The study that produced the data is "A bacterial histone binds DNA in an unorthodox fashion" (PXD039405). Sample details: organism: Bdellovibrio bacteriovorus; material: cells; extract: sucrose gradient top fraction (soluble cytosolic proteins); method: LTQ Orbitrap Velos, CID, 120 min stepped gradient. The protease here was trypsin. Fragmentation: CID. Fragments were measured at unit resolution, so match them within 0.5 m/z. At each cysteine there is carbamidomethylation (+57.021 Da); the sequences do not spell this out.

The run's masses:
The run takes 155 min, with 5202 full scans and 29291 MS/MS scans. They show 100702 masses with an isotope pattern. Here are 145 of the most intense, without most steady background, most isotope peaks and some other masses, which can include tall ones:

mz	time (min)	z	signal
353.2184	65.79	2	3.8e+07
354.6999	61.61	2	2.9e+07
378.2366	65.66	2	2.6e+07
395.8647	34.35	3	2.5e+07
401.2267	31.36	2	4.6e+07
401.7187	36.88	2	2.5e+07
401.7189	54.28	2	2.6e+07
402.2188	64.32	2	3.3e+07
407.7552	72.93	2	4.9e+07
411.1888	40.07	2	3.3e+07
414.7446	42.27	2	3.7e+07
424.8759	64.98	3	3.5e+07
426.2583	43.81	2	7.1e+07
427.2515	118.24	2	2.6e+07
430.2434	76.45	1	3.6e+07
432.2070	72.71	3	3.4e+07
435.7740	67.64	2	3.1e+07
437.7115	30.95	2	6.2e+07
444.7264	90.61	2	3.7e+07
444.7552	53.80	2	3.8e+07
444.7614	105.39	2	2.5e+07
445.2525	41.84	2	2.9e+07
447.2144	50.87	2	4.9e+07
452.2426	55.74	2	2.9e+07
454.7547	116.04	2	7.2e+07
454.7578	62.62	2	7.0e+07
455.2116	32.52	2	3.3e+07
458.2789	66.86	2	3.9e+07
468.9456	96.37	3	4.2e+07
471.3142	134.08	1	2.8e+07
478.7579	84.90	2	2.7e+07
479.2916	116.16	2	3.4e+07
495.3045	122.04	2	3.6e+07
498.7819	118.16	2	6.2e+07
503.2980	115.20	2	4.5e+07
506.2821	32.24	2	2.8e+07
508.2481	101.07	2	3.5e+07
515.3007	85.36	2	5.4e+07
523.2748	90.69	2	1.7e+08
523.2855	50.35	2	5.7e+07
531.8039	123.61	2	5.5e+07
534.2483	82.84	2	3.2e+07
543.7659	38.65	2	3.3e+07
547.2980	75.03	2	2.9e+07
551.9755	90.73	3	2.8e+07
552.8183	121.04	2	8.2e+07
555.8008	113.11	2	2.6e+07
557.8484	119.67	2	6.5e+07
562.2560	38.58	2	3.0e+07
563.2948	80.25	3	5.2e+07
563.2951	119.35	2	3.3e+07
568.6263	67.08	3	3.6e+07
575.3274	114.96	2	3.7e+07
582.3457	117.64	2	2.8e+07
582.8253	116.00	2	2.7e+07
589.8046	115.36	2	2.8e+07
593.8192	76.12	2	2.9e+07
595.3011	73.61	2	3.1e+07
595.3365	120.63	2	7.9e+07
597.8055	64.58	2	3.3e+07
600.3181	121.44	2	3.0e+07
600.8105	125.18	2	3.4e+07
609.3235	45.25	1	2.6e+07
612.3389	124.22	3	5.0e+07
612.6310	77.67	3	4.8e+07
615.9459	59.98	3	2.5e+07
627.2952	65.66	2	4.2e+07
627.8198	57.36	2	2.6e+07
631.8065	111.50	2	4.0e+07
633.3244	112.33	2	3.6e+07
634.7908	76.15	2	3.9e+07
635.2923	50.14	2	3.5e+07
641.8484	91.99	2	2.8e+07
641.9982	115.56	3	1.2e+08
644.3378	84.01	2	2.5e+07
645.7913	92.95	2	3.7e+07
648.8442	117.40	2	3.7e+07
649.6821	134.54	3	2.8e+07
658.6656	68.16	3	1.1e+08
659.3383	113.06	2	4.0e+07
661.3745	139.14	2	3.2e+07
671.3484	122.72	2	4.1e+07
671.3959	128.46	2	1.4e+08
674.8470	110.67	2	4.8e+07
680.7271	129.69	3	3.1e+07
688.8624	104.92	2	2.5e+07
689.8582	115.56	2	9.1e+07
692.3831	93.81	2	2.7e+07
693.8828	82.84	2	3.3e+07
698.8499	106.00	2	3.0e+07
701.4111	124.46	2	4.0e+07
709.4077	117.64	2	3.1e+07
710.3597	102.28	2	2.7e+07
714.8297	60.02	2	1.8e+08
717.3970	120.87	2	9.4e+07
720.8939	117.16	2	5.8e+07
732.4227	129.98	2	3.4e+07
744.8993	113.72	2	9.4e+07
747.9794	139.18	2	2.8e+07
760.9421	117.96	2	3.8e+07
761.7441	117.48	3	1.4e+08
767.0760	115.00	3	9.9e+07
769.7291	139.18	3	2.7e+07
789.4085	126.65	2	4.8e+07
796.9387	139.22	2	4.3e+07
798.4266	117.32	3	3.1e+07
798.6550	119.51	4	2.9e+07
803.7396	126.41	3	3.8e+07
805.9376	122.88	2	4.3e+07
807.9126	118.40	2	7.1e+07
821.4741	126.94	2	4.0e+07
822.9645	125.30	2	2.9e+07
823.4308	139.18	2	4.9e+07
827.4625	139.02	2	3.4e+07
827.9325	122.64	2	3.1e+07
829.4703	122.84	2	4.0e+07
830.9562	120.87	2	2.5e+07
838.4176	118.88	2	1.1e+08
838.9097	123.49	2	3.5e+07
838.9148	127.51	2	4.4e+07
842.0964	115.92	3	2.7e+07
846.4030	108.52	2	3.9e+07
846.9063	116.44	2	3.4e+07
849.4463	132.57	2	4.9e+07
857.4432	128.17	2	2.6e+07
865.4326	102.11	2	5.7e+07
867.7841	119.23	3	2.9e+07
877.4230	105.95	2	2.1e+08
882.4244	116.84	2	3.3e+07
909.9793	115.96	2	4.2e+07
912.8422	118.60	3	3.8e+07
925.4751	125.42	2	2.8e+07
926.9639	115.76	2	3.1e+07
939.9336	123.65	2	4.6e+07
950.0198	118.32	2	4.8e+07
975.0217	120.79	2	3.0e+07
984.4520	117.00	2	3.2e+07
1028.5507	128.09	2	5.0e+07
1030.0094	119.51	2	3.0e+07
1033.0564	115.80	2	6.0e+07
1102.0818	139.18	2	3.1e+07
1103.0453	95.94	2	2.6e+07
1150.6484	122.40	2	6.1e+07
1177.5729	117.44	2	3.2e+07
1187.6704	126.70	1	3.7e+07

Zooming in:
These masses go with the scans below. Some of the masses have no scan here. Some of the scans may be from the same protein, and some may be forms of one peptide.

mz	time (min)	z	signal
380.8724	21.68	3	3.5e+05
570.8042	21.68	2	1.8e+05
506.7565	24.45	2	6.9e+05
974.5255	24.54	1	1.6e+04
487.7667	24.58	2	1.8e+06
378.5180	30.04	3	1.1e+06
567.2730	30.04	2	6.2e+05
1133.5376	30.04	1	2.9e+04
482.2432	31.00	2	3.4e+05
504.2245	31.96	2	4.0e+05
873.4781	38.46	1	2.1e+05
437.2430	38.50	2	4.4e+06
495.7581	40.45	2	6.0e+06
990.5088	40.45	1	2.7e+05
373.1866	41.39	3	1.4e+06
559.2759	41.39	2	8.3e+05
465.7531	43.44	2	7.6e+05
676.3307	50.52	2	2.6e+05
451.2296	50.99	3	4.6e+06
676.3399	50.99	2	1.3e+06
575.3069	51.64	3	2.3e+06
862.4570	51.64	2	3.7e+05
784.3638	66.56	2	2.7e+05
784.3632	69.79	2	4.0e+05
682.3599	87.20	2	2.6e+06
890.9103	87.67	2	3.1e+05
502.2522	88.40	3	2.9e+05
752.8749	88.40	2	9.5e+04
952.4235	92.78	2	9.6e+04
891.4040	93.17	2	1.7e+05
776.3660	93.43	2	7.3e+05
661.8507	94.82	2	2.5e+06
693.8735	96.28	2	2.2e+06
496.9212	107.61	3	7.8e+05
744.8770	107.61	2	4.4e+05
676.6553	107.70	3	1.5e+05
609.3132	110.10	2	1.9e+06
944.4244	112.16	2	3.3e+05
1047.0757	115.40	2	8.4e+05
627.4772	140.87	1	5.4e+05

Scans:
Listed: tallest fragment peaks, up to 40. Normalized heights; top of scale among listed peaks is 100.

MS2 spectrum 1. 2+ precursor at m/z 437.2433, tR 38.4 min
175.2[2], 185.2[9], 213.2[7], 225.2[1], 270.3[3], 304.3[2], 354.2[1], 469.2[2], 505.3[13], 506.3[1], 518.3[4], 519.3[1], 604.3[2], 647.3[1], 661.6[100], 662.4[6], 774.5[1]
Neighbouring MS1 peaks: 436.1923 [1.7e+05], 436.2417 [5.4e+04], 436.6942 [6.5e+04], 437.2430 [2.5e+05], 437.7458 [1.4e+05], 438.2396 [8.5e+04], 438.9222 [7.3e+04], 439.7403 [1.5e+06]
Match: VIGVQSDR
Estimated confidence: 99%
Interpreted peaks: y1+ (175.2), a2+ (185.2), b2+ (213.2), b3+ (270.3), y4+ (505.3), y4+ isotope (506.3), y5+ (604.3), y6+ (661.6), y6+ isotope (662.4)

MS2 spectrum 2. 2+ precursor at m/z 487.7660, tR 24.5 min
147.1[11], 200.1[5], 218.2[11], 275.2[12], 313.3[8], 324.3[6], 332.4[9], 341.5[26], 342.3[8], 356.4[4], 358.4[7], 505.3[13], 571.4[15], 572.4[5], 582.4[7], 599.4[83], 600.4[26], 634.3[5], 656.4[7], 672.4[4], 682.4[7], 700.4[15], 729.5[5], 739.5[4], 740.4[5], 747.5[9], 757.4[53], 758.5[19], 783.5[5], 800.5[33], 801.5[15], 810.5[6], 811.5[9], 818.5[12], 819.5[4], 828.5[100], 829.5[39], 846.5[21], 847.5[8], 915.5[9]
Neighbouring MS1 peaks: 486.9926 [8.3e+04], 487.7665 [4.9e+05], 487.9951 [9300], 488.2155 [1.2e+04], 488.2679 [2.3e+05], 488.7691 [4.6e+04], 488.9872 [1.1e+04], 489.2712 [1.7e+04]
Match: RALEETGAK
Estimated confidence: 99%
Interpreted peaks: y1+ (147.1), y2+ (218.2), y3+ (275.2), a3+ (313.3), b3-NH3+ (324.3), y4-H2O+ (358.4), y5+ (505.3), a5+ (571.4), b5-NH3+ (582.4), b5+ (599.4), b5+ isotope (600.4), y6+ (634.3), a6+ (672.4), b6-H2O+ (682.4), b6+ (700.4), b7-H2O+ (739.5), b7-NH3+ (740.4), y7+ (747.5), b7+ (757.4), b7+ isotope (758.5), a8+ or y8-H2O+ (800.5), b8-H2O+ (810.5), b8-NH3+ (811.5), y8+ (818.5), y8+ isotope (819.5), b8+ (828.5), b8+ isotope (829.5)

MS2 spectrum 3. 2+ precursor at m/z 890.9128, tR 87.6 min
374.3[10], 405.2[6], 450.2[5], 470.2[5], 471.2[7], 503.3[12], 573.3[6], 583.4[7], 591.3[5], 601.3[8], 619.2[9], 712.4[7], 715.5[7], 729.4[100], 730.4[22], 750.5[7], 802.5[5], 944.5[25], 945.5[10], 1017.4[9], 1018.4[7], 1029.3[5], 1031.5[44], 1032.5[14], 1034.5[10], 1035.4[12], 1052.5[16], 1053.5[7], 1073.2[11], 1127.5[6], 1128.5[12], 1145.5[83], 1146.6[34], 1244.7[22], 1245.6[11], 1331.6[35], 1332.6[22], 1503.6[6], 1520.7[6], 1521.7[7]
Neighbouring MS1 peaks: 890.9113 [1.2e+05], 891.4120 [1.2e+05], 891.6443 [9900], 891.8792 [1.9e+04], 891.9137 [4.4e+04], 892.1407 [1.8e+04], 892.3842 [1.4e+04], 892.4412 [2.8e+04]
Match: MNGFSVNSTNPEEINK
Estimated confidence: 99%
Interpreted peaks: y3+ (374.3), b4+ (450.2), y4+ (503.3), y10++ (573.3), b6-NH3+ (619.2), y6-NH3+ (712.4), y6+ (729.4), y6+ isotope (730.4), b7+ (750.5), y8+ (944.5), y8+ isotope (945.5), y9+ (1031.5), y9+ isotope (1032.5), b10-H2O+ (1034.5), b10-NH3+ (1035.4), b10+ (1052.5), b10+ isotope (1053.5), y10-H2O+ (1127.5), y10-NH3+ (1128.5), y10+ (1145.5), y10+ isotope (1146.6), y11+ (1244.7), y11+ isotope (1245.6), y12+ (1331.6), y12+ isotope (1332.6), b14-NH3+ (1503.6), b14+ (1520.7), b14+ isotope (1521.7)

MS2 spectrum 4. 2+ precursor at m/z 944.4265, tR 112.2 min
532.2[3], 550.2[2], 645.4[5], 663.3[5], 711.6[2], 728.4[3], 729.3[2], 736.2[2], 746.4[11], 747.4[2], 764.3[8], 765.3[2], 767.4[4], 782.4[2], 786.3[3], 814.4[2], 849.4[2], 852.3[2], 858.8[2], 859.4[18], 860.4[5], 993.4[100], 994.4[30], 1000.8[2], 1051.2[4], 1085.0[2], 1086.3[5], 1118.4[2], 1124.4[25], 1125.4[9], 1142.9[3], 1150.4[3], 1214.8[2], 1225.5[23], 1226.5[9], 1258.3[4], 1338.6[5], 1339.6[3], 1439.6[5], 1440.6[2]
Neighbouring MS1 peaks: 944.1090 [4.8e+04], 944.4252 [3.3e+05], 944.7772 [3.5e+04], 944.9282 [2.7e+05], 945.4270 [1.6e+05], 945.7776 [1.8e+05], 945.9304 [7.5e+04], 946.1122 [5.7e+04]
Match: GYDITLTMPETM(ox)SQER
Estimated confidence: 90%
Interpreted peaks: b5-H2O+ (532.2), b5+ (550.2), b6-H2O+ (645.4), b6+ (663.3), b7-H2O+ (746.4), b7-H2O+ isotope (747.4), b7+ (764.3), b7+ isotope (765.3), y6+ (767.4), y8+ (993.4), y8+ isotope (994.4), y9+ (1124.4), y9+ isotope (1125.4), y10+ (1225.5), y10+ isotope (1226.5), y11+ (1338.6), y11+ isotope (1339.6), y12+ (1439.6), y12+ isotope (1440.6)

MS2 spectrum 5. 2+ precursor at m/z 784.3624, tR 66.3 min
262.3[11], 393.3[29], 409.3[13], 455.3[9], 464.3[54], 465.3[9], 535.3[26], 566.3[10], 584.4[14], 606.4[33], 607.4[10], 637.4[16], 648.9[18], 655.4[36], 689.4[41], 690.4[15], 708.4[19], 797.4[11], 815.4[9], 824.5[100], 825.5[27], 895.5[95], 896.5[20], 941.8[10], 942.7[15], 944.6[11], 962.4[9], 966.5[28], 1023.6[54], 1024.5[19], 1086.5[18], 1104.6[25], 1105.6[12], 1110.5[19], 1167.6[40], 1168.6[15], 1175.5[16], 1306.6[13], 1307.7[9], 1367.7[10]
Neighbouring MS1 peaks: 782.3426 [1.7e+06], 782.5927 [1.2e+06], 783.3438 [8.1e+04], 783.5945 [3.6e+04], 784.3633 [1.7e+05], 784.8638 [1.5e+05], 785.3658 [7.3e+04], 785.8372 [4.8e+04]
Match: TVAEGSGAAAM(ox)AAAMSR
Estimated confidence: 99%
Interpreted peaks: y2+ (262.3), y3+ (393.3), y4+ (464.3), y4+ isotope (465.3), y5+ (535.3), y13++ or b7-H2O+ (584.4), y6+ (606.4), y6+ isotope (607.4), y14++ (648.9), b8-H2O+ (655.4), b10-H2O+ (797.4), b10+ (815.4), y8+ (824.5), y8+ isotope (825.5), y9+ (895.5), y9+ isotope (896.5), b11+ (962.4), y10+ (966.5), y11+ (1023.6), y11+ isotope (1024.5), b13-H2O+ (1086.5), b13+ (1104.6), b13+ isotope (1105.6), y12+ (1110.5), y13+ (1167.6), y13+ isotope (1168.6), b14+ (1175.5), b15+ (1306.6), b15+ isotope (1307.7), y15+ (1367.7)

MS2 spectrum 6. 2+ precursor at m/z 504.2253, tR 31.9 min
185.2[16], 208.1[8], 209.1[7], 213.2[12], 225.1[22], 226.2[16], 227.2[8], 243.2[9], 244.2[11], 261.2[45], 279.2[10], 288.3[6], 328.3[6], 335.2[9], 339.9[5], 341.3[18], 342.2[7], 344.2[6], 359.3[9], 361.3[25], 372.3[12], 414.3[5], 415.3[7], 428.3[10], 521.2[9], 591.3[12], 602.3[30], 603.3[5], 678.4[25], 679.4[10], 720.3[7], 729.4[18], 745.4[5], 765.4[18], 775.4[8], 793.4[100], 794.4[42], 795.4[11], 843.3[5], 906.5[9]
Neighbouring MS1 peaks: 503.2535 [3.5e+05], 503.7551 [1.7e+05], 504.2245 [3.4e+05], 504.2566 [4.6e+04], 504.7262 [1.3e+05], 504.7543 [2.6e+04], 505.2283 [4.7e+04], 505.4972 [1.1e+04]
Match: QNYDPENK
Estimated confidence: 98%
Interpreted peaks: b2-H2O+ (225.1), b2+ (243.2), y4++ or y2-NH3+ (244.2), y2+ (261.2), y3-H2O+ (372.3), b4+ (521.2), y5+ (602.3), y5+ isotope (603.3), b6-H2O+ (729.4), y6+ (765.4), b7-H2O+ (843.3)

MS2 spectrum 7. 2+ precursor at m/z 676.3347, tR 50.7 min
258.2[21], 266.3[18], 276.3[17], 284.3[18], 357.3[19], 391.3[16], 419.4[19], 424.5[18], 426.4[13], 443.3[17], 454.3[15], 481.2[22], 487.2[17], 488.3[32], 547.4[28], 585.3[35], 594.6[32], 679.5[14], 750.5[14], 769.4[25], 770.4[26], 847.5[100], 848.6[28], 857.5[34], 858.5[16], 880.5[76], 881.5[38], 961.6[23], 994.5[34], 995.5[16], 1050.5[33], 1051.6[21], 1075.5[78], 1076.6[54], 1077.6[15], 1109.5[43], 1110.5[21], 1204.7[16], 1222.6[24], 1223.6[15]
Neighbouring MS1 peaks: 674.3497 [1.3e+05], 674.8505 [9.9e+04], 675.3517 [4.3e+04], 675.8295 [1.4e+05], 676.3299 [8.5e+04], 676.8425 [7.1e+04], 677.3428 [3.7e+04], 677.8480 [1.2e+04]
Match: QFDNPANPAIHK
Estimated confidence: 90%
Interpreted peaks: b2-H2O+ (258.2), y2-H2O+ (266.3), b2+ (276.3), y2+ (284.3), b3+ (391.3), y8++ (424.5), y9++ (481.2), b4-H2O+ (487.2), b4-NH3+ (488.3), y5-H2O+ (547.4), b5-NH3+ (585.3), y6+ (679.5), y7+ (750.5), b7-H2O+ (769.4), b7-NH3+ (770.4), y8+ (847.5), y8+ isotope (848.6), y9+ (961.6), b10-H2O+ (1050.5), y10+ (1076.6), y10+ isotope (1077.6)

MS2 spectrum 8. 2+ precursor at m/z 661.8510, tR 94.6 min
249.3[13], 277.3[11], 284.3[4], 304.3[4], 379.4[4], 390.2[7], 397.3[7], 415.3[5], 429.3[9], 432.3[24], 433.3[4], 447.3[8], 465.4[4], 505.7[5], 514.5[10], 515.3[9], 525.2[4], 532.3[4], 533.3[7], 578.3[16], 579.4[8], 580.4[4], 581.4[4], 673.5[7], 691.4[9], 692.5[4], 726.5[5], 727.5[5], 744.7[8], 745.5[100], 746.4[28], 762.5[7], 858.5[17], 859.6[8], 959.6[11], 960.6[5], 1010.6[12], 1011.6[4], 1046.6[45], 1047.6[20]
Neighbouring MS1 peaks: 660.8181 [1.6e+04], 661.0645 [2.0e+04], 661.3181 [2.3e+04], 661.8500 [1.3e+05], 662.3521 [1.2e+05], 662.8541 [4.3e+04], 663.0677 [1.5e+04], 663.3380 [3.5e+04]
Match: YLSTLLAEQER
Estimated confidence: 99%
Interpreted peaks: a2+ (249.3), b2+ (277.3), y2+ (304.3), y3-NH3+ (415.3), y3+ (432.3), y3+ isotope (433.3), b4-H2O+ (447.3), b4+ (465.4), b5+ (578.3), b5+ isotope (579.4), b6-H2O+ (673.5), b6+ (691.4), b6+ isotope (692.5), y6-H2O+ (727.5), y6+ (745.5), y6+ isotope (746.4), b7+ (762.5), y7+ (858.5), y7+ isotope (859.6), y8+ (959.6), y8+ isotope (960.6), y9+ (1046.6), y9+ isotope (1047.6)

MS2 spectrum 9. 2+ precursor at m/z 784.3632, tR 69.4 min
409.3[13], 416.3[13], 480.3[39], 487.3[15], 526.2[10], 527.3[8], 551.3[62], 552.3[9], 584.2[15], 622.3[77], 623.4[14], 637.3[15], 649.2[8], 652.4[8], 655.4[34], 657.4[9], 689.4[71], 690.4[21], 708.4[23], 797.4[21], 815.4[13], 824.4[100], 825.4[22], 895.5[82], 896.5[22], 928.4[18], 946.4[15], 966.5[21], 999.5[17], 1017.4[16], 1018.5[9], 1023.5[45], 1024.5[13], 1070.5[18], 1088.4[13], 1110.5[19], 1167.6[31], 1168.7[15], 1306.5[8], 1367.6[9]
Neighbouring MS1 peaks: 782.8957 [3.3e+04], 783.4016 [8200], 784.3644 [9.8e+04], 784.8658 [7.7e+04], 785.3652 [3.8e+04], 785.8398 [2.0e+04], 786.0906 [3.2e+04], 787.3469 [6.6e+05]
The same precursor as scan 5, but 3 min later. A modification may sit on another residue here, which would move the fragments between the two sites. The peaks in common include that scan's y8+, y9+, y10+, y11+, y12+, y13+, y14++ and y15+.
Match: TVAEGSGAAAMAAAM(ox)SR
Estimated confidence: 99%
Interpreted peaks: y3+ (409.3), y4+ (480.3), y5+ (551.3), y5+ isotope (552.3), b7-H2O+ or y13++ (584.2), y6+ (622.3), y6+ isotope (623.4), y14++ (649.2), b8-H2O+ (655.4), b10-H2O+ (797.4), b10+ (815.4), y8+ (824.4), y8+ isotope (825.4), y9+ (895.5), y9+ isotope (896.5), b11-H2O+ (928.4), b11+ (946.4), y10+ (966.5), b12-H2O+ (999.5), b12+ (1017.4), b12+ isotope (1018.5), y11+ (1023.5), y11+ isotope (1024.5), b13-H2O+ (1070.5), b13+ (1088.4), y12+ (1110.5), y13+ (1167.6), y13+ isotope (1168.7), b15+ (1306.5), y15+ (1367.6)

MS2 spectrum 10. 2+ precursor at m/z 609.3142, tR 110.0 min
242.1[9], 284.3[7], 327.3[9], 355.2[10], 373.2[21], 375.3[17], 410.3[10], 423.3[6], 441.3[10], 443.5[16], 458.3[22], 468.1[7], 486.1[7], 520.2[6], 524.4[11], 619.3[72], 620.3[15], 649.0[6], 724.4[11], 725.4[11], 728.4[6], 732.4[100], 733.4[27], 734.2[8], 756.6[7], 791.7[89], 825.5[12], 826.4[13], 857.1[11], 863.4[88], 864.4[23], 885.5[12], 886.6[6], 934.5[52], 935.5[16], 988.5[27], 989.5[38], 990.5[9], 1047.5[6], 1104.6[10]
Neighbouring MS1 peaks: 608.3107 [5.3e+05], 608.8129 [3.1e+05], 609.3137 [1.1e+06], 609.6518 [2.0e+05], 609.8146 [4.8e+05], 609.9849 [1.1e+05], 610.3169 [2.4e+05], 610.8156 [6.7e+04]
Match: IGLAMIEDAER
Estimated confidence: 99%
Interpreted peaks: b3+ (284.3), a4+ (327.3), b4+ (355.2), y3+ (375.3), y7-H2O++ (423.3), a5+ (458.3), y9++ (524.4), y5+ (619.3), y5+ isotope (620.3), b7+ (728.4), y6+ (732.4), y6+ isotope (733.4), b8-H2O+ (825.5), y7+ (863.4), y7+ isotope (864.4), y8+ (934.5), y8+ isotope (935.5), y9+ (1047.5), y10+ (1104.6)

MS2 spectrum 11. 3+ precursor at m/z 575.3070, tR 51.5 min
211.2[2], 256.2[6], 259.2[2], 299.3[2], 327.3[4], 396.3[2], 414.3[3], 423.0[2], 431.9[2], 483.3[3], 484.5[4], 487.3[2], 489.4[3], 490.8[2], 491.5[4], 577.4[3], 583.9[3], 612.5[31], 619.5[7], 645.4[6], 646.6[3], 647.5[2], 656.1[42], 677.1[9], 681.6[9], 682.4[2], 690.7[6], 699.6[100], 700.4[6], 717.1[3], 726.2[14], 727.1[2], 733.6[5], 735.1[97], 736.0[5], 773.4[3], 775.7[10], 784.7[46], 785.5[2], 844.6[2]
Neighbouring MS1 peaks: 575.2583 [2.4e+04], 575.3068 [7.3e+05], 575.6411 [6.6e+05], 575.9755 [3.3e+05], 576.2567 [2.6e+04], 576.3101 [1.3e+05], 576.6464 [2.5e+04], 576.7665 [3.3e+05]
Match: GVVASSAGNHAQGVALSAK
Estimated confidence: 99%
Interpreted peaks: b3+ (256.2), b4+ (327.3), b5+ (414.3), y9++ (423.0), b6-H2O+ (483.3), y5+ (489.4), y10++ (491.5), y13++ (612.5), y7+ (645.4), y7+ isotope (646.6), y14++ (656.1), y15++ (699.6), y16-H2O++ (726.2), y16++ (735.1), y8+ (773.4), y17-H2O++ (775.7), y17++ (784.7), y9+ (844.6)

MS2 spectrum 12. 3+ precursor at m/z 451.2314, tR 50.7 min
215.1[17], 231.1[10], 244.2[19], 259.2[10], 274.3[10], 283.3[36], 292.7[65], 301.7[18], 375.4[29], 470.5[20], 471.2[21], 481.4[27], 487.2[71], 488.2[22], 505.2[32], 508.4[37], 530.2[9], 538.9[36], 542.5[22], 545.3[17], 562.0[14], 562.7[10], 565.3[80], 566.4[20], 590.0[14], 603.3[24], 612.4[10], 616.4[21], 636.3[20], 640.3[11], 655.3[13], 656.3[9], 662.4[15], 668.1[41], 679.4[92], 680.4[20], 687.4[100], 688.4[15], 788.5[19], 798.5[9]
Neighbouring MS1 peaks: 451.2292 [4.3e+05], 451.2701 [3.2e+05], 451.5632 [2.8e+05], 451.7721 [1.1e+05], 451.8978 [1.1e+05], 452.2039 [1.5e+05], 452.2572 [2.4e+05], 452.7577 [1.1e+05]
Match: QFDNPANPAIHK
Estimated confidence: 99%
Interpreted peaks: b2-NH3+ (259.2), y8+++ or y5++ (283.3), y9++ (481.4), b4-H2O+ (487.2), b4+ (505.2), y10++ (538.9), y5+ (565.3), y5+ isotope (566.4), b11++ or y11-H2O++ (603.3), y11++ (612.4), b6-H2O+ (655.3), y6+ (679.4), y6+ isotope (680.4)

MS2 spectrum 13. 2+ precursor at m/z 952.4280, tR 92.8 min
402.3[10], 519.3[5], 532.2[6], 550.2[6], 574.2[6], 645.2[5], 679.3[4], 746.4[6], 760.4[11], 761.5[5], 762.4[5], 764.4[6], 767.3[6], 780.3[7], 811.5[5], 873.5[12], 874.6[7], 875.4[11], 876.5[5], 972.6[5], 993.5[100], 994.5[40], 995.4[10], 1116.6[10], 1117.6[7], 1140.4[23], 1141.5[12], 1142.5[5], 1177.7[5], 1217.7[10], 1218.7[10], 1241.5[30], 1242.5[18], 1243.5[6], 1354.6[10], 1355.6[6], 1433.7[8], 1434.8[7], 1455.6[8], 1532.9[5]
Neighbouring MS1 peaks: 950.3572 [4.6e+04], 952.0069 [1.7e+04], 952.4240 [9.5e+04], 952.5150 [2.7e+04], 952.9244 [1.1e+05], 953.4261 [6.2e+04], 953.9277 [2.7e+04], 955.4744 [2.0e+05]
Against scan 4, the neutral mass is about 16.00 Da heavier. Shared peaks include scan 4's b5+, b7+, y6+ and y8+. Shifted by that mass: that scan's y9+ to 1140.4, y10+ to 1241.5, y11+ to 1354.6.
Match: GYDITLTM(ox)PETM(ox)SQER
Estimated confidence: 90%
Interpreted peaks: y4+ (519.3), b5-H2O+ (532.2), b5+ (550.2), b6-H2O+ (645.2), b7-H2O+ (746.4), b7+ (764.4), y6+ (767.3), y8+ (993.5), y8+ isotope (994.5), y9+ (1140.4), y9+ isotope (1141.5), y10+ (1241.5), y10+ isotope (1242.5), y11+ (1354.6), y11+ isotope (1355.6)

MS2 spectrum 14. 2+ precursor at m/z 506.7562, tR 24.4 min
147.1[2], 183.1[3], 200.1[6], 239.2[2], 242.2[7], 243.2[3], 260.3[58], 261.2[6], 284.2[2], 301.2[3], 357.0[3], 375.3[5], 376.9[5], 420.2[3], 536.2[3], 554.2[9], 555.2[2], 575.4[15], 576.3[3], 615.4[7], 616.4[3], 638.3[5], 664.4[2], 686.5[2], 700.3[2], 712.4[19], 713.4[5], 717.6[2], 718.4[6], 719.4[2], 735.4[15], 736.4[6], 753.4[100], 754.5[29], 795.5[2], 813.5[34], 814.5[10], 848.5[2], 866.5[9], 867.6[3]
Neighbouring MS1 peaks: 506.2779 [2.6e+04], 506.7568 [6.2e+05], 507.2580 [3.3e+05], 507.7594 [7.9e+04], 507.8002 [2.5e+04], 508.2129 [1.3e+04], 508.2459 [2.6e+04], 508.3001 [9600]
Match: AQTHAEDLK
Estimated confidence: 99%
Interpreted peaks: y1+ (147.1), b2-NH3+ (183.1), b2+ (200.1), y2-H2O+ (242.2), y2+ (260.3), b3-NH3+ (284.2), b3+ (301.2), y3+ (375.3), b4-H2O+ (420.2), y5+ (575.4), y5+ isotope (576.3), b6+ (638.3), y6+ (712.4), y6+ isotope (713.4), b7-H2O+ (735.4), b7+ (753.4), b7+ isotope (754.5), y7-H2O+ (795.5), y7+ (813.5), y7+ isotope (814.5), b8-H2O+ (848.5), b8+ (866.5), b8+ isotope (867.6)

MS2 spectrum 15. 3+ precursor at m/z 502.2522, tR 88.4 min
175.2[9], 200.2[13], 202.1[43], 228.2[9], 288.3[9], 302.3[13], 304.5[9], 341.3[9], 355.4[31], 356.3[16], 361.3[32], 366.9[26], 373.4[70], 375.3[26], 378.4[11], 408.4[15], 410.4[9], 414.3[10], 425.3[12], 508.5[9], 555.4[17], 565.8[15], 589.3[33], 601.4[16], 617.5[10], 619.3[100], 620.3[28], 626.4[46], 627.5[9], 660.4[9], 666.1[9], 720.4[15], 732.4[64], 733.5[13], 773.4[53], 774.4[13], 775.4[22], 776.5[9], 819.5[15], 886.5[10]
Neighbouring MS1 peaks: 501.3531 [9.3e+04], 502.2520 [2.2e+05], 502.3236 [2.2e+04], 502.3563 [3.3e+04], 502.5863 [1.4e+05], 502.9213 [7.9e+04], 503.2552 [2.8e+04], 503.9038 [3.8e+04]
Compared with scan 10, this peptide measures about 287.12 Da heavier. The peaks in common include that scan's y3+, y5+ and y6+.
Match: DRIGLAM(ox)IEDAER
Estimated confidence: 99%
Interpreted peaks: y1+ (175.2), y6++ (366.9), y3+ (375.3), b7-H2O++ (378.4), a4+ (414.3), b9++ (508.5), b5+ (555.4), b10++ (565.8), b11++ (601.4), y11++ (617.5), y5+ (619.3), y5+ isotope (620.3), b6+ (626.4), b6+ isotope (627.5), b12++ (666.1), y6+ (732.4), y6+ isotope (733.5), b7+ (773.4), b7+ isotope (774.4), b8+ (886.5)

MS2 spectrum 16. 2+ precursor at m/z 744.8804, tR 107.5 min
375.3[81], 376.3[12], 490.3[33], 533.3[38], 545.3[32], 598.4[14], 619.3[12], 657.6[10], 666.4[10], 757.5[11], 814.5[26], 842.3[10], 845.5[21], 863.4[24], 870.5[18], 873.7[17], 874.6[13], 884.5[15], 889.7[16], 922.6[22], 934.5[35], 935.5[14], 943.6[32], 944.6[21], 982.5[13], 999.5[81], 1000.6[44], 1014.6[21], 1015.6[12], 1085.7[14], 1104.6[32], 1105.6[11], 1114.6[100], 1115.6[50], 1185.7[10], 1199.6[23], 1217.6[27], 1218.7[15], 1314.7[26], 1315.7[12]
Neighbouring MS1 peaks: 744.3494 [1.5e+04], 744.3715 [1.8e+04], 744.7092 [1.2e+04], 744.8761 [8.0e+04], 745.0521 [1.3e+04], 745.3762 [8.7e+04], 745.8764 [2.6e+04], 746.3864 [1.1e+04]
Against scan 15, the neutral mass is about 15.99 Da lighter. Recurring here: that scan's y3+ and y5+. Shifted by that mass: that scan's b7+ to 757.5, b8+ to 870.5.
Match: DRIGLAMIEDAER
Estimated confidence: 99%
Interpreted peaks: y3+ (375.3), y3+ isotope (376.3), y4+ (490.3), a6+ (598.4), y5+ (619.3), b7+ (757.5), y7-H2O+ (845.5), y7+ (863.4), b8+ (870.5), y8+ (934.5), y8+ isotope (935.5), b9-NH3+ (982.5), b9+ (999.5), b9+ isotope (1000.6), y10+ (1104.6), y10+ isotope (1105.6), b10+ (1114.6), b10+ isotope (1115.6), b11+ (1185.7), y11-H2O+ (1199.6), y11+ (1217.6), y11+ isotope (1218.7), b12+ (1314.7), b12+ isotope (1315.7)

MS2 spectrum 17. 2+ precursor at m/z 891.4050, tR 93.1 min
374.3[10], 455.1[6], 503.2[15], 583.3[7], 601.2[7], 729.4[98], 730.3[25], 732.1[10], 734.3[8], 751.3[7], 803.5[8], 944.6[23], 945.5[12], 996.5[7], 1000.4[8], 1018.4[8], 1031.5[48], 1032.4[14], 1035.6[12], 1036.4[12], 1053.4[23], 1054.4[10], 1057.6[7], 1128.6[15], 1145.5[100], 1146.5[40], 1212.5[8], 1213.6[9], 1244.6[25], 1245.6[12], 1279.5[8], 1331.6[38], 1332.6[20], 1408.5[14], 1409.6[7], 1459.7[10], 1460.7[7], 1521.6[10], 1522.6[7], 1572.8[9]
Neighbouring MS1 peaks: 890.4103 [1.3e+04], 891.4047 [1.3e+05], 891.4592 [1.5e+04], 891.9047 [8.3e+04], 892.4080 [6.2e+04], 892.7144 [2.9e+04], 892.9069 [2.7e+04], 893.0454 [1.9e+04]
Compared with scan 3, the neutral mass is about 0.98 Da heavier. Recurring here: scan 3's y3+, y4+, y6+, y8+, y9+, y10+, y11+ and y12+.
Match: MN(deam)GFSVNSTNPEEINK
Estimated confidence: 90%
Interpreted peaks: y3+ (374.3), y4+ (503.2), y6+ (729.4), y6+ isotope (730.3), b7-NH3+ (734.3), b7+ (751.3), y8+ (944.6), y8+ isotope (945.5), y9+ (1031.5), y9+ isotope (1032.4), b10-NH3+ (1036.4), b10+ (1053.4), b10+ isotope (1054.4), y10-NH3+ (1128.6), y10+ (1145.5), y10+ isotope (1146.5), y11+ (1244.6), y11+ isotope (1245.6), b12+ (1279.5), y12+ (1331.6), y12+ isotope (1332.6), b13+ (1408.5), b13+ isotope (1409.6), b14+ (1521.6), b14+ isotope (1522.6)

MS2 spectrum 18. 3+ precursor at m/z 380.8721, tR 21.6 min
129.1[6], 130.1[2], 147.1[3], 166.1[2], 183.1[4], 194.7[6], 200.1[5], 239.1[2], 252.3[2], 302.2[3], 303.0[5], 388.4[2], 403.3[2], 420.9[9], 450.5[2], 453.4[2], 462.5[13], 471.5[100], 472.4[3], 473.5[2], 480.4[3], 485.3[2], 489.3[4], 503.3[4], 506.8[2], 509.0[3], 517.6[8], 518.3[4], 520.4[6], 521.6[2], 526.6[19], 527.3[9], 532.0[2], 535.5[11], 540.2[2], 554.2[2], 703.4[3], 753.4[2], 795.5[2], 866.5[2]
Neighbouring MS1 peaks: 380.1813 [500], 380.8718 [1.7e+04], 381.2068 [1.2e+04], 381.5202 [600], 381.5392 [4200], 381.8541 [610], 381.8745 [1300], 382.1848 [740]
Compared with scan 14, this peptide measures about 128.10 Da heavier. Shared peaks include that scan's b2+, b7+, b8+ and y1+. Shifted by that mass: scan 14's y2+ to 388.4 (y3+ here), y3+ to 503.3 (y4+ here), y5+ to 703.4 (y6+ here).
Match: AQTHAEDLKK
Estimated confidence: 99%
Interpreted peaks: y1-H2O+ (129.1), y1+ (147.1), b2-NH3+ (183.1), y3++ (194.7), b2+ (200.1), y4++ (252.3), y3+ (388.4), y7++ (420.9), y8-H2O++ (462.5), y8++ (471.5), y4+ (503.3), y9-H2O++ or y9-NH3++ (526.6), y9++ (535.5), y6+ (703.4), b7+ (753.4), b8+ (866.5)

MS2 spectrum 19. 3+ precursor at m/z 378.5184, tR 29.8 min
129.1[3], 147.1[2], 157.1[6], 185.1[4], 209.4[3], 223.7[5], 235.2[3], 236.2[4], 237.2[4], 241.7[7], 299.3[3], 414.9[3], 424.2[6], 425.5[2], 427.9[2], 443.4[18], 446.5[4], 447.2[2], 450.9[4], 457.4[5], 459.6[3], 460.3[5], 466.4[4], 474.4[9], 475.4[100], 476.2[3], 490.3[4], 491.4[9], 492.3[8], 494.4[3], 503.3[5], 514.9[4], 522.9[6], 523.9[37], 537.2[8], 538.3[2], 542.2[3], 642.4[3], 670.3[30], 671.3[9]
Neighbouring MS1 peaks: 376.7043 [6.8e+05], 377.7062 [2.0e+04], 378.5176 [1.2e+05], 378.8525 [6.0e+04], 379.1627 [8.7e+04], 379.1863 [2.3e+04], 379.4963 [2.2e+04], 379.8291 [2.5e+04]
Match: SPGM(ox)AHLYNK
Estimated confidence: 99%
Interpreted peaks: y1-H2O+ (129.1), y1+ (147.1), a2+ (157.1), b2+ (185.1), b6++ (299.3), y3+ (424.2), b5+ (460.3), y8++ (475.4), b9++ (494.4), y9++ (523.9), y4+ (537.2), y4+ isotope (538.3)

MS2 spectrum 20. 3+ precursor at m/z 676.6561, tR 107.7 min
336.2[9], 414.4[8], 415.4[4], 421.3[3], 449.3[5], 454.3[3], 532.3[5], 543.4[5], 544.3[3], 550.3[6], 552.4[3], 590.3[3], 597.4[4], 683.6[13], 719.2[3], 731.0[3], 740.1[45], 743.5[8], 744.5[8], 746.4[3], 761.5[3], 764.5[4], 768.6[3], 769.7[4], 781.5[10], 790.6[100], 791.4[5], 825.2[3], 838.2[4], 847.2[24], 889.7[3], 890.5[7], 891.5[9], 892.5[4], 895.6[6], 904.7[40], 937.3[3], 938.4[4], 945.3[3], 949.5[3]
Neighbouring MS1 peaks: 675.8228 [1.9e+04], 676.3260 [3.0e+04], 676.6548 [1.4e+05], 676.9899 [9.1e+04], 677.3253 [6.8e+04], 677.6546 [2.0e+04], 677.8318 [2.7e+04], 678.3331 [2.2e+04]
Match: GYDITLTMPETMSQERR
Estimated confidence: 99%
Interpreted peaks: b3+ (336.2), a4+ (421.3), b4+ (449.3), y7++ (454.3), b5-H2O+ (532.3), b5+ (550.3), y11++ (683.6), y12++ (740.1), b7-H2O+ (746.4), b7+ (764.5), y13-H2O++ (781.5), y13++ (790.6), y14++ (847.2), y7-NH3+ (890.5), y15++ (904.7)

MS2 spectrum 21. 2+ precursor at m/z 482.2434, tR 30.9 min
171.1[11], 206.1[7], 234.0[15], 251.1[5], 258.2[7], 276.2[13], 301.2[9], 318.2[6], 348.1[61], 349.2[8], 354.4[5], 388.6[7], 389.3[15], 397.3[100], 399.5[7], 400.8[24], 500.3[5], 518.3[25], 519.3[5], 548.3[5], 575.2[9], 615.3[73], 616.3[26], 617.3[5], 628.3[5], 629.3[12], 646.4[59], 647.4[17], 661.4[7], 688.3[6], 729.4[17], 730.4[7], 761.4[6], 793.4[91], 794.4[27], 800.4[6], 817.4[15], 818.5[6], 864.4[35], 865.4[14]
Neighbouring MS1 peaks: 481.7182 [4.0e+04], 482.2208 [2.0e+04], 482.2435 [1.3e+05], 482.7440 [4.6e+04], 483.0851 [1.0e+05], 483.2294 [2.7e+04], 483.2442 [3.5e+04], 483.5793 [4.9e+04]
Match: VAM(ox)QEIEK
Estimated confidence: 99%
Interpreted peaks: b2+ (171.1), y2-H2O+ (258.2), y2+ (276.2), b3+ (318.2), y3+ (389.3), y6++ (397.3), y4-H2O+ (500.3), y4+ (518.3), y4+ isotope (519.3), b5+ (575.2), y5-H2O+ (628.3), y5-NH3+ (629.3), y5+ (646.4), y5+ isotope (647.4), b6+ (688.3), y6+ (793.4), y6+ isotope (794.4), b7-NH3+ (800.4), b7+ (817.4), b7+ isotope (818.5), y7+ (864.4), y7+ isotope (865.4)

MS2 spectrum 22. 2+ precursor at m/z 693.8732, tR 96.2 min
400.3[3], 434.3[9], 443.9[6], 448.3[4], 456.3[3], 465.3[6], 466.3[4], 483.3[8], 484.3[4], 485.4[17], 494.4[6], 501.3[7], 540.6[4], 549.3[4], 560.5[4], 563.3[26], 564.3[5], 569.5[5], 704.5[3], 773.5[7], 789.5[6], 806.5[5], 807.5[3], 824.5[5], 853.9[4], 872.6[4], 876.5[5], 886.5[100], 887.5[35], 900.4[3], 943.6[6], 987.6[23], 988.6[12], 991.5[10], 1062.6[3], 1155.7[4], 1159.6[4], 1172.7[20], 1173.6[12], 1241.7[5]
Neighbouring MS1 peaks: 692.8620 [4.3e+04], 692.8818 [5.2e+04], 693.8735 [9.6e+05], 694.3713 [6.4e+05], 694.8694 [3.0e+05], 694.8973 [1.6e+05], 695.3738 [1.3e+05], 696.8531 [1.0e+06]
Match: TIGQTPLIEMQR
Estimated confidence: 99%
Interpreted peaks: b4+ (400.3), y3+ (434.3), y7++ (443.9), b5-H2O+ (483.3), y8-H2O++ (485.4), y8++ (494.4), b5+ (501.3), y4+ (563.3), y4+ isotope (564.3), y6+ (789.5), b8-H2O+ (806.5), b8+ (824.5), y7+ (886.5), y7+ isotope (887.5), y8+ (987.6), y8+ isotope (988.6), y10-NH3+ (1155.7), y10+ (1172.7), y10+ isotope (1173.6)

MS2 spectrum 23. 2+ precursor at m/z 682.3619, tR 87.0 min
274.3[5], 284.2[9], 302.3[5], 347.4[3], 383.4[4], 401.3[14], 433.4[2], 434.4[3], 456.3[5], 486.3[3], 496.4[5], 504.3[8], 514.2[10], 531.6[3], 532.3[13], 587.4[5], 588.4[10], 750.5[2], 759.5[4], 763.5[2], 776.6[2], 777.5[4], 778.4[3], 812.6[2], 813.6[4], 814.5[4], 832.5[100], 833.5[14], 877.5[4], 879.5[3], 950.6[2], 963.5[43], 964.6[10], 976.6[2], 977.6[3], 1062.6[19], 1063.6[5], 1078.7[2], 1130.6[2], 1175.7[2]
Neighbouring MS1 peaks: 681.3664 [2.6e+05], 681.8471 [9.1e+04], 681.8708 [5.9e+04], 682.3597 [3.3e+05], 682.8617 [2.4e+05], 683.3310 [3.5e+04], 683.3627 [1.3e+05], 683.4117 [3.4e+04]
Match: STIVMPETASISK
Estimated confidence: 99%
Interpreted peaks: a3+ (274.3), b3-H2O+ (284.2), b3+ (302.3), y3+ (347.4), b4-H2O+ (383.4), b4+ (401.3), y4+ (434.4), a5+ (504.3), b5-H2O+ (514.2), b5+ (532.3), y6-H2O+ or y11++ (588.4), y8-H2O+ (814.5), y8+ (832.5), y8+ isotope (833.5), y9+ (963.5), y9+ isotope (964.6), y10+ (1062.6), y10+ isotope (1063.6), b11+ (1130.6), y11+ (1175.7)

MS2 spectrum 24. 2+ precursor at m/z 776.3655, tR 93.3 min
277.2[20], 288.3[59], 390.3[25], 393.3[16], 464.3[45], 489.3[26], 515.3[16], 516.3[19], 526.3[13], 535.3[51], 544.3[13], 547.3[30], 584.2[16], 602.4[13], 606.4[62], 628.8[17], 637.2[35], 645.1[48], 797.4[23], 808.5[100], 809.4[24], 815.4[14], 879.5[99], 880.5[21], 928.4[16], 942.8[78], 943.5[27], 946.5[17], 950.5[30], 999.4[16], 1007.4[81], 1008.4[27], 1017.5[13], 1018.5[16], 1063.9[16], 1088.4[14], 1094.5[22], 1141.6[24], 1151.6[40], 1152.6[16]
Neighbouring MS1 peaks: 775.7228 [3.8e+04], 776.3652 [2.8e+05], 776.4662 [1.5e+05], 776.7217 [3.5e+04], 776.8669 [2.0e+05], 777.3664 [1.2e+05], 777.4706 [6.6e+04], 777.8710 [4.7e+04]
Compared with scan 5, this peptide measures about 15.99 Da lighter. Recurring here: that scan's b10+, y3+, y4+, y5+ and y6+. Shifted by that mass: scan 5's b11+ to 946.5, b13+ to 1088.4, y8+ to 808.5, y9+ to 879.5, y10+ to 950.5.
Match: TVAEGSGAAAMAAAMSR
Estimated confidence: 99%
Interpreted peaks: y3+ (393.3), y4+ (464.3), y5+ (535.3), b7+ (602.4), y6+ (606.4), b10-H2O+ (797.4), y8+ (808.5), y8+ isotope (809.4), b10+ (815.4), y9+ (879.5), y9+ isotope (880.5), b11+ (946.5), y10+ (950.5), y11+ (1007.4), y11+ isotope (1008.4), b12+ (1017.5), b13+ (1088.4), y12+ (1094.5), b14-H2O+ (1141.6), y13+ (1151.6), y13+ isotope (1152.6)

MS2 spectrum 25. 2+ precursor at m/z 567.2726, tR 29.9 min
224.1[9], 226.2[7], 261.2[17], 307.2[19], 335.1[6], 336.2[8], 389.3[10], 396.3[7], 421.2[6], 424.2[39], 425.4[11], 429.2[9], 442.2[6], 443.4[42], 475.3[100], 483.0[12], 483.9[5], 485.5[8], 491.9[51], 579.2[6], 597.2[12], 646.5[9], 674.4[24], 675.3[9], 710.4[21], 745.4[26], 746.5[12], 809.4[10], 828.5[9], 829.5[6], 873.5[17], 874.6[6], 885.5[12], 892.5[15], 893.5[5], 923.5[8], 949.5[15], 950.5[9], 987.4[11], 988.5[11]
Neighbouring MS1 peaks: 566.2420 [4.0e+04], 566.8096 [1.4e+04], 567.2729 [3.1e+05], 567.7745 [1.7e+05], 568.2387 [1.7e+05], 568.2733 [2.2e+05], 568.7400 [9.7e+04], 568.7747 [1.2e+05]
Match: SPGM(ox)AHLYNK
Estimated confidence: 99%
Interpreted peaks: b3-H2O+ (224.1), y2+ (261.2), b4+ (389.3), y3+ (424.2), y3+ isotope (425.4), b5-H2O+ (442.2), y8++ (475.3), b6-H2O+ (579.2), b6+ (597.2), y5+ (674.4), y5+ isotope (675.3), b7+ (710.4), y6+ (745.4), y6+ isotope (746.5), b8+ (873.5), y7+ (892.5), y7+ isotope (893.5), y8+ (949.5), y8+ isotope (950.5), b9+ (987.4)

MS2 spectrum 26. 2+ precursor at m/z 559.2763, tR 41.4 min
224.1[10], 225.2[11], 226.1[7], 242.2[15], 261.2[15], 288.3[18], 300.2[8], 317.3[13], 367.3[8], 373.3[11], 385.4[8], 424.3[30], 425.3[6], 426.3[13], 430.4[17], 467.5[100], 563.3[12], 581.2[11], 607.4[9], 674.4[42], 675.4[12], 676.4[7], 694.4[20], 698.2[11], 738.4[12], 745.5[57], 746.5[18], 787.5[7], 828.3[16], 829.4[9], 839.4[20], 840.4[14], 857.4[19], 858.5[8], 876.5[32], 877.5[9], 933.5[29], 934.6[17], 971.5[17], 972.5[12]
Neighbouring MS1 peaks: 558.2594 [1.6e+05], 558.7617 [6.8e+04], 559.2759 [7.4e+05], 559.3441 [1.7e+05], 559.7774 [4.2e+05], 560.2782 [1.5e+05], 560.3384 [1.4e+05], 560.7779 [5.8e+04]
Against scan 25, this peptide measures about 15.99 Da lighter. Shared peaks include that scan's y2+, y3+, y5+ and y6+. Moved by the same mass: that scan's b6+ to 581.2, b7+ to 694.4, b8+ to 857.4, b9+ to 971.5, y7+ to 876.5.
Match: SPGMAHLYNK
Estimated confidence: 99%
Interpreted peaks: b3-H2O+ (224.1), b3+ (242.2), y2+ (261.2), b4+ or y6++ (373.3), y3+ (424.3), y3+ isotope (425.3), b5-H2O+ (426.3), y8++ (467.5), b6-H2O+ (563.3), b6+ (581.2), y5+ (674.4), y5+ isotope (675.4), b7+ (694.4), y6+ (745.5), y6+ isotope (746.5), b8-H2O+ (839.4), b8+ (857.4), b8+ isotope (858.5), y7+ (876.5), y7+ isotope (877.5), y8+ (933.5), y8+ isotope (934.6), b9+ (971.5), b9+ isotope (972.5)

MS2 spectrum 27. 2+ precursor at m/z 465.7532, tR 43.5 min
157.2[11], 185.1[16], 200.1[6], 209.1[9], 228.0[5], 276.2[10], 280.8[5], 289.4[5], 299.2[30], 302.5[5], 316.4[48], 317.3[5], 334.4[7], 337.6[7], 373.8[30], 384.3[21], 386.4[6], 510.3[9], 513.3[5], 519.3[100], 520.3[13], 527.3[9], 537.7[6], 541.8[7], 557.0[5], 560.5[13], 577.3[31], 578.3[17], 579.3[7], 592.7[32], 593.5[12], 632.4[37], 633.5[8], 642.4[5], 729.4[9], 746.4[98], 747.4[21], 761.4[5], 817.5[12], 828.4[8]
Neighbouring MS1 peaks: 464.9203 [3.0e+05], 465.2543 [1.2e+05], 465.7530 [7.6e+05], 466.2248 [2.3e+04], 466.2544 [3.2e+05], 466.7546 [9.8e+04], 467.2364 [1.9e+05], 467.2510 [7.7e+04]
Match: LANLDQTR
Estimated confidence: 99%
Interpreted peaks: a2+ or y1-H2O+ (157.2), b2+ (185.1), y2+ (276.2), b3+ (299.2), y6++ (373.8), b5-NH3+ (510.3), y4+ (519.3), y4+ isotope (520.3), b5+ (527.3), y5+ (632.4), y5+ isotope (633.5), y6-NH3+ (729.4), y6+ (746.4), y6+ isotope (747.4), y7+ (817.5)

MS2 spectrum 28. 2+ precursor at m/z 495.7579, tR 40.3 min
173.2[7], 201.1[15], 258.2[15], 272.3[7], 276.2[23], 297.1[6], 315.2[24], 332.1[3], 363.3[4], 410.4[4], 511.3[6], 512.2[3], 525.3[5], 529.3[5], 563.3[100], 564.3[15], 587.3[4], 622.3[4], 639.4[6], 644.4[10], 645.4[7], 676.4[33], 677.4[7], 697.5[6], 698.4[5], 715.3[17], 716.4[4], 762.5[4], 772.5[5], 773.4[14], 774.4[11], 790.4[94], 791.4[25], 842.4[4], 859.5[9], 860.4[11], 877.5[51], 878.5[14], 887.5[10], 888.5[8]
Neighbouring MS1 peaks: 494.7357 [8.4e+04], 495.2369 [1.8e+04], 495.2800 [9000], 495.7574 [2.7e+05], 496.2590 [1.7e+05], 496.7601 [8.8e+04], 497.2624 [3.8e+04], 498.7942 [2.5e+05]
Match: ISNLTADEK
Estimated confidence: 99%
Interpreted peaks: a2+ (173.2), b2+ (201.1), y2-H2O+ (258.2), y2+ (276.2), b3-H2O+ (297.1), b3+ (315.2), b4-H2O+ (410.4), b5-H2O+ (511.3), b5+ (529.3), y5+ (563.3), y5+ isotope (564.3), y6+ (676.4), y6+ isotope (677.4), b7-H2O+ (697.5), b7+ (715.3), b7+ isotope (716.4), y7-H2O+ (772.5), y7-NH3+ (773.4), y7+ (790.4), y7+ isotope (791.4), y8-H2O+ (859.5), y8-NH3+ (860.4), y8+ (877.5), y8+ isotope (878.5)

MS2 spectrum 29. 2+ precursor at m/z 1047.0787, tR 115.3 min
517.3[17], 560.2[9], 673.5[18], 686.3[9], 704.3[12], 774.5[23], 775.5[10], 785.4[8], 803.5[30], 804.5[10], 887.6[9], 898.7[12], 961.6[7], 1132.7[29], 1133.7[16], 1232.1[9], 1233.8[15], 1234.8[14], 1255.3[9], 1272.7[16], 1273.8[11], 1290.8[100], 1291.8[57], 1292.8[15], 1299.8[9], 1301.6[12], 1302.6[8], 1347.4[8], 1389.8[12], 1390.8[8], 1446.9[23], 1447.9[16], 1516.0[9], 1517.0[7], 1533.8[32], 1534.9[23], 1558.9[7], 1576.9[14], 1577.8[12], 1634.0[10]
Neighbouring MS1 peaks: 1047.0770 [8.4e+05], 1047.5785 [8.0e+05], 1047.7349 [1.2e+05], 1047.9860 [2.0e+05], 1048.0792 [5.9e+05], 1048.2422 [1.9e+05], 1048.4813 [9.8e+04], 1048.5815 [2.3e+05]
Match: VDMVISGVGTSGTITGVGTVLK via the M+2 peak
Estimated confidence: 90%
Interpreted peaks: y5+ (517.3), y7+ (673.5), y8+ (774.5), y8+ isotope (775.5), y9+ (887.6), y12+ (1132.7), y12+ isotope (1133.7), y13+ (1233.8), y14-H2O+ (1272.7), y14+ (1290.8), y14+ isotope (1291.8), y15+ (1389.8), y16+ (1446.9), y16+ isotope (1447.9), y17-H2O+ (1516.0), y17+ (1533.8), y17+ isotope (1534.9)

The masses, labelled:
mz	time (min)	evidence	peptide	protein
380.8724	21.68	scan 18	AQTHAEDLKK	atpF
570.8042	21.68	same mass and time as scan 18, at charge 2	AQTHAEDLKK	atpF
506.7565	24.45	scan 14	AQTHAEDLK	atpF
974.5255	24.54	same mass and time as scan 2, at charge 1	RALEETGAK	ilvA
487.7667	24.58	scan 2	RALEETGAK	ilvA
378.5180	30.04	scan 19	SPGM(ox)AHLYNK	ilvA
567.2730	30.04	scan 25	SPGM(ox)AHLYNK	ilvA
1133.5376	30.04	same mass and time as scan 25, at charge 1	SPGM(ox)AHLYNK	ilvA
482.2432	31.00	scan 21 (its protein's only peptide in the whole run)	VAM(ox)QEIEK	fixP (rests on one peptide)
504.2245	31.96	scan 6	QNYDPENK	potD
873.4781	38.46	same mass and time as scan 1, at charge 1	VIGVQSDR	ilvA
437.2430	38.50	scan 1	VIGVQSDR	ilvA
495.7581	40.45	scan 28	ISNLTADEK	ilvA
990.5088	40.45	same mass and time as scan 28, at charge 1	ISNLTADEK	ilvA
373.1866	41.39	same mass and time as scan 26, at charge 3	SPGMAHLYNK	ilvA
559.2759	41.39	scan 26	SPGMAHLYNK	ilvA
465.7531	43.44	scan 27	LANLDQTR	atpF
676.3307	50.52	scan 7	QFDNPANPAIHK	cysteine synthase (Q6MMC6)
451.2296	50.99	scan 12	QFDNPANPAIHK	cysteine synthase (Q6MMC6)
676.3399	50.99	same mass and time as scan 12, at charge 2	QFDNPANPAIHK	cysteine synthase (Q6MMC6)
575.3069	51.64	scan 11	GVVASSAGNHAQGVALSAK	ilvA
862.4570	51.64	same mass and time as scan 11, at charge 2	GVVASSAGNHAQGVALSAK	ilvA
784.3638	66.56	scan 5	TVAEGSGAAAM(ox)AAAMSR	ilvA
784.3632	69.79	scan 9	TVAEGSGAAAMAAAM(ox)SR	ilvA
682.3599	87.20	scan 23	STIVMPETASISK	ilvA
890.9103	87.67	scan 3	MNGFSVNSTNPEEINK	potD
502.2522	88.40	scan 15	DRIGLAM(ox)IEDAER	cysteine synthase (Q6MMC6)
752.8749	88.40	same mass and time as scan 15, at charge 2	DRIGLAM(ox)IEDAER	cysteine synthase (Q6MMC6)
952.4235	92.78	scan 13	GYDITLTM(ox)PETM(ox)SQER	cysteine synthase (Q6MMC6)
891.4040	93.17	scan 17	MN(deam)GFSVNSTNPEEINK	potD
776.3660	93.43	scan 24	TVAEGSGAAAMAAAMSR	ilvA
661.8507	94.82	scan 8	YLSTLLAEQER	cysteine synthase (Q6MMC6)
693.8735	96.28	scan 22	TIGQTPLIEMQR	cysteine synthase (Q6MMC6)
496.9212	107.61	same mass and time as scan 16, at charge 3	DRIGLAMIEDAER	cysteine synthase (Q6MMC6)
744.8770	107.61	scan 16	DRIGLAMIEDAER	cysteine synthase (Q6MMC6)
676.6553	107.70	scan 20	GYDITLTMPETMSQERR	cysteine synthase (Q6MMC6)
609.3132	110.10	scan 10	IGLAMIEDAER	cysteine synthase (Q6MMC6)
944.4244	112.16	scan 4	GYDITLTMPETM(ox)SQER	cysteine synthase (Q6MMC6)
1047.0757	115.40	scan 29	VDMVISGVGTSGTITGVGTVLK via the M+2 peak	a variant or close relative of cysteine synthase (Q6MMC6)
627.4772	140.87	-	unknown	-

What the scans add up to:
- Scans 1, 2, 5, 9, 11, 19, 23, 24, 25, 26 and 28: 7 peptides of Threonine ammonia-lyase (ilvA, Q6MP14). These scans cover residues 60-68, 71-89, 95-107, 199-216, 274-290 and 390-398 of its 403 residues.
- Scans 3, 6 and 17: 2 peptides of PotD protein (potD, Q6MN45). These scans cover residues 114-121 and 176-191 of its 344 residues.
- Scans 4, 7, 8, 10, 12, 13, 15, 16, 20, 22 and 29: 8 peptides of cysteine synthase (Bd1710, Q6MMC6) or of its close relatives.
- Scans 14, 18 and 27: 3 peptides of ATP synthase subunit b (atpF, Q6MGM3). These scans cover residues 93-100 and 107-116 of its 186 residues.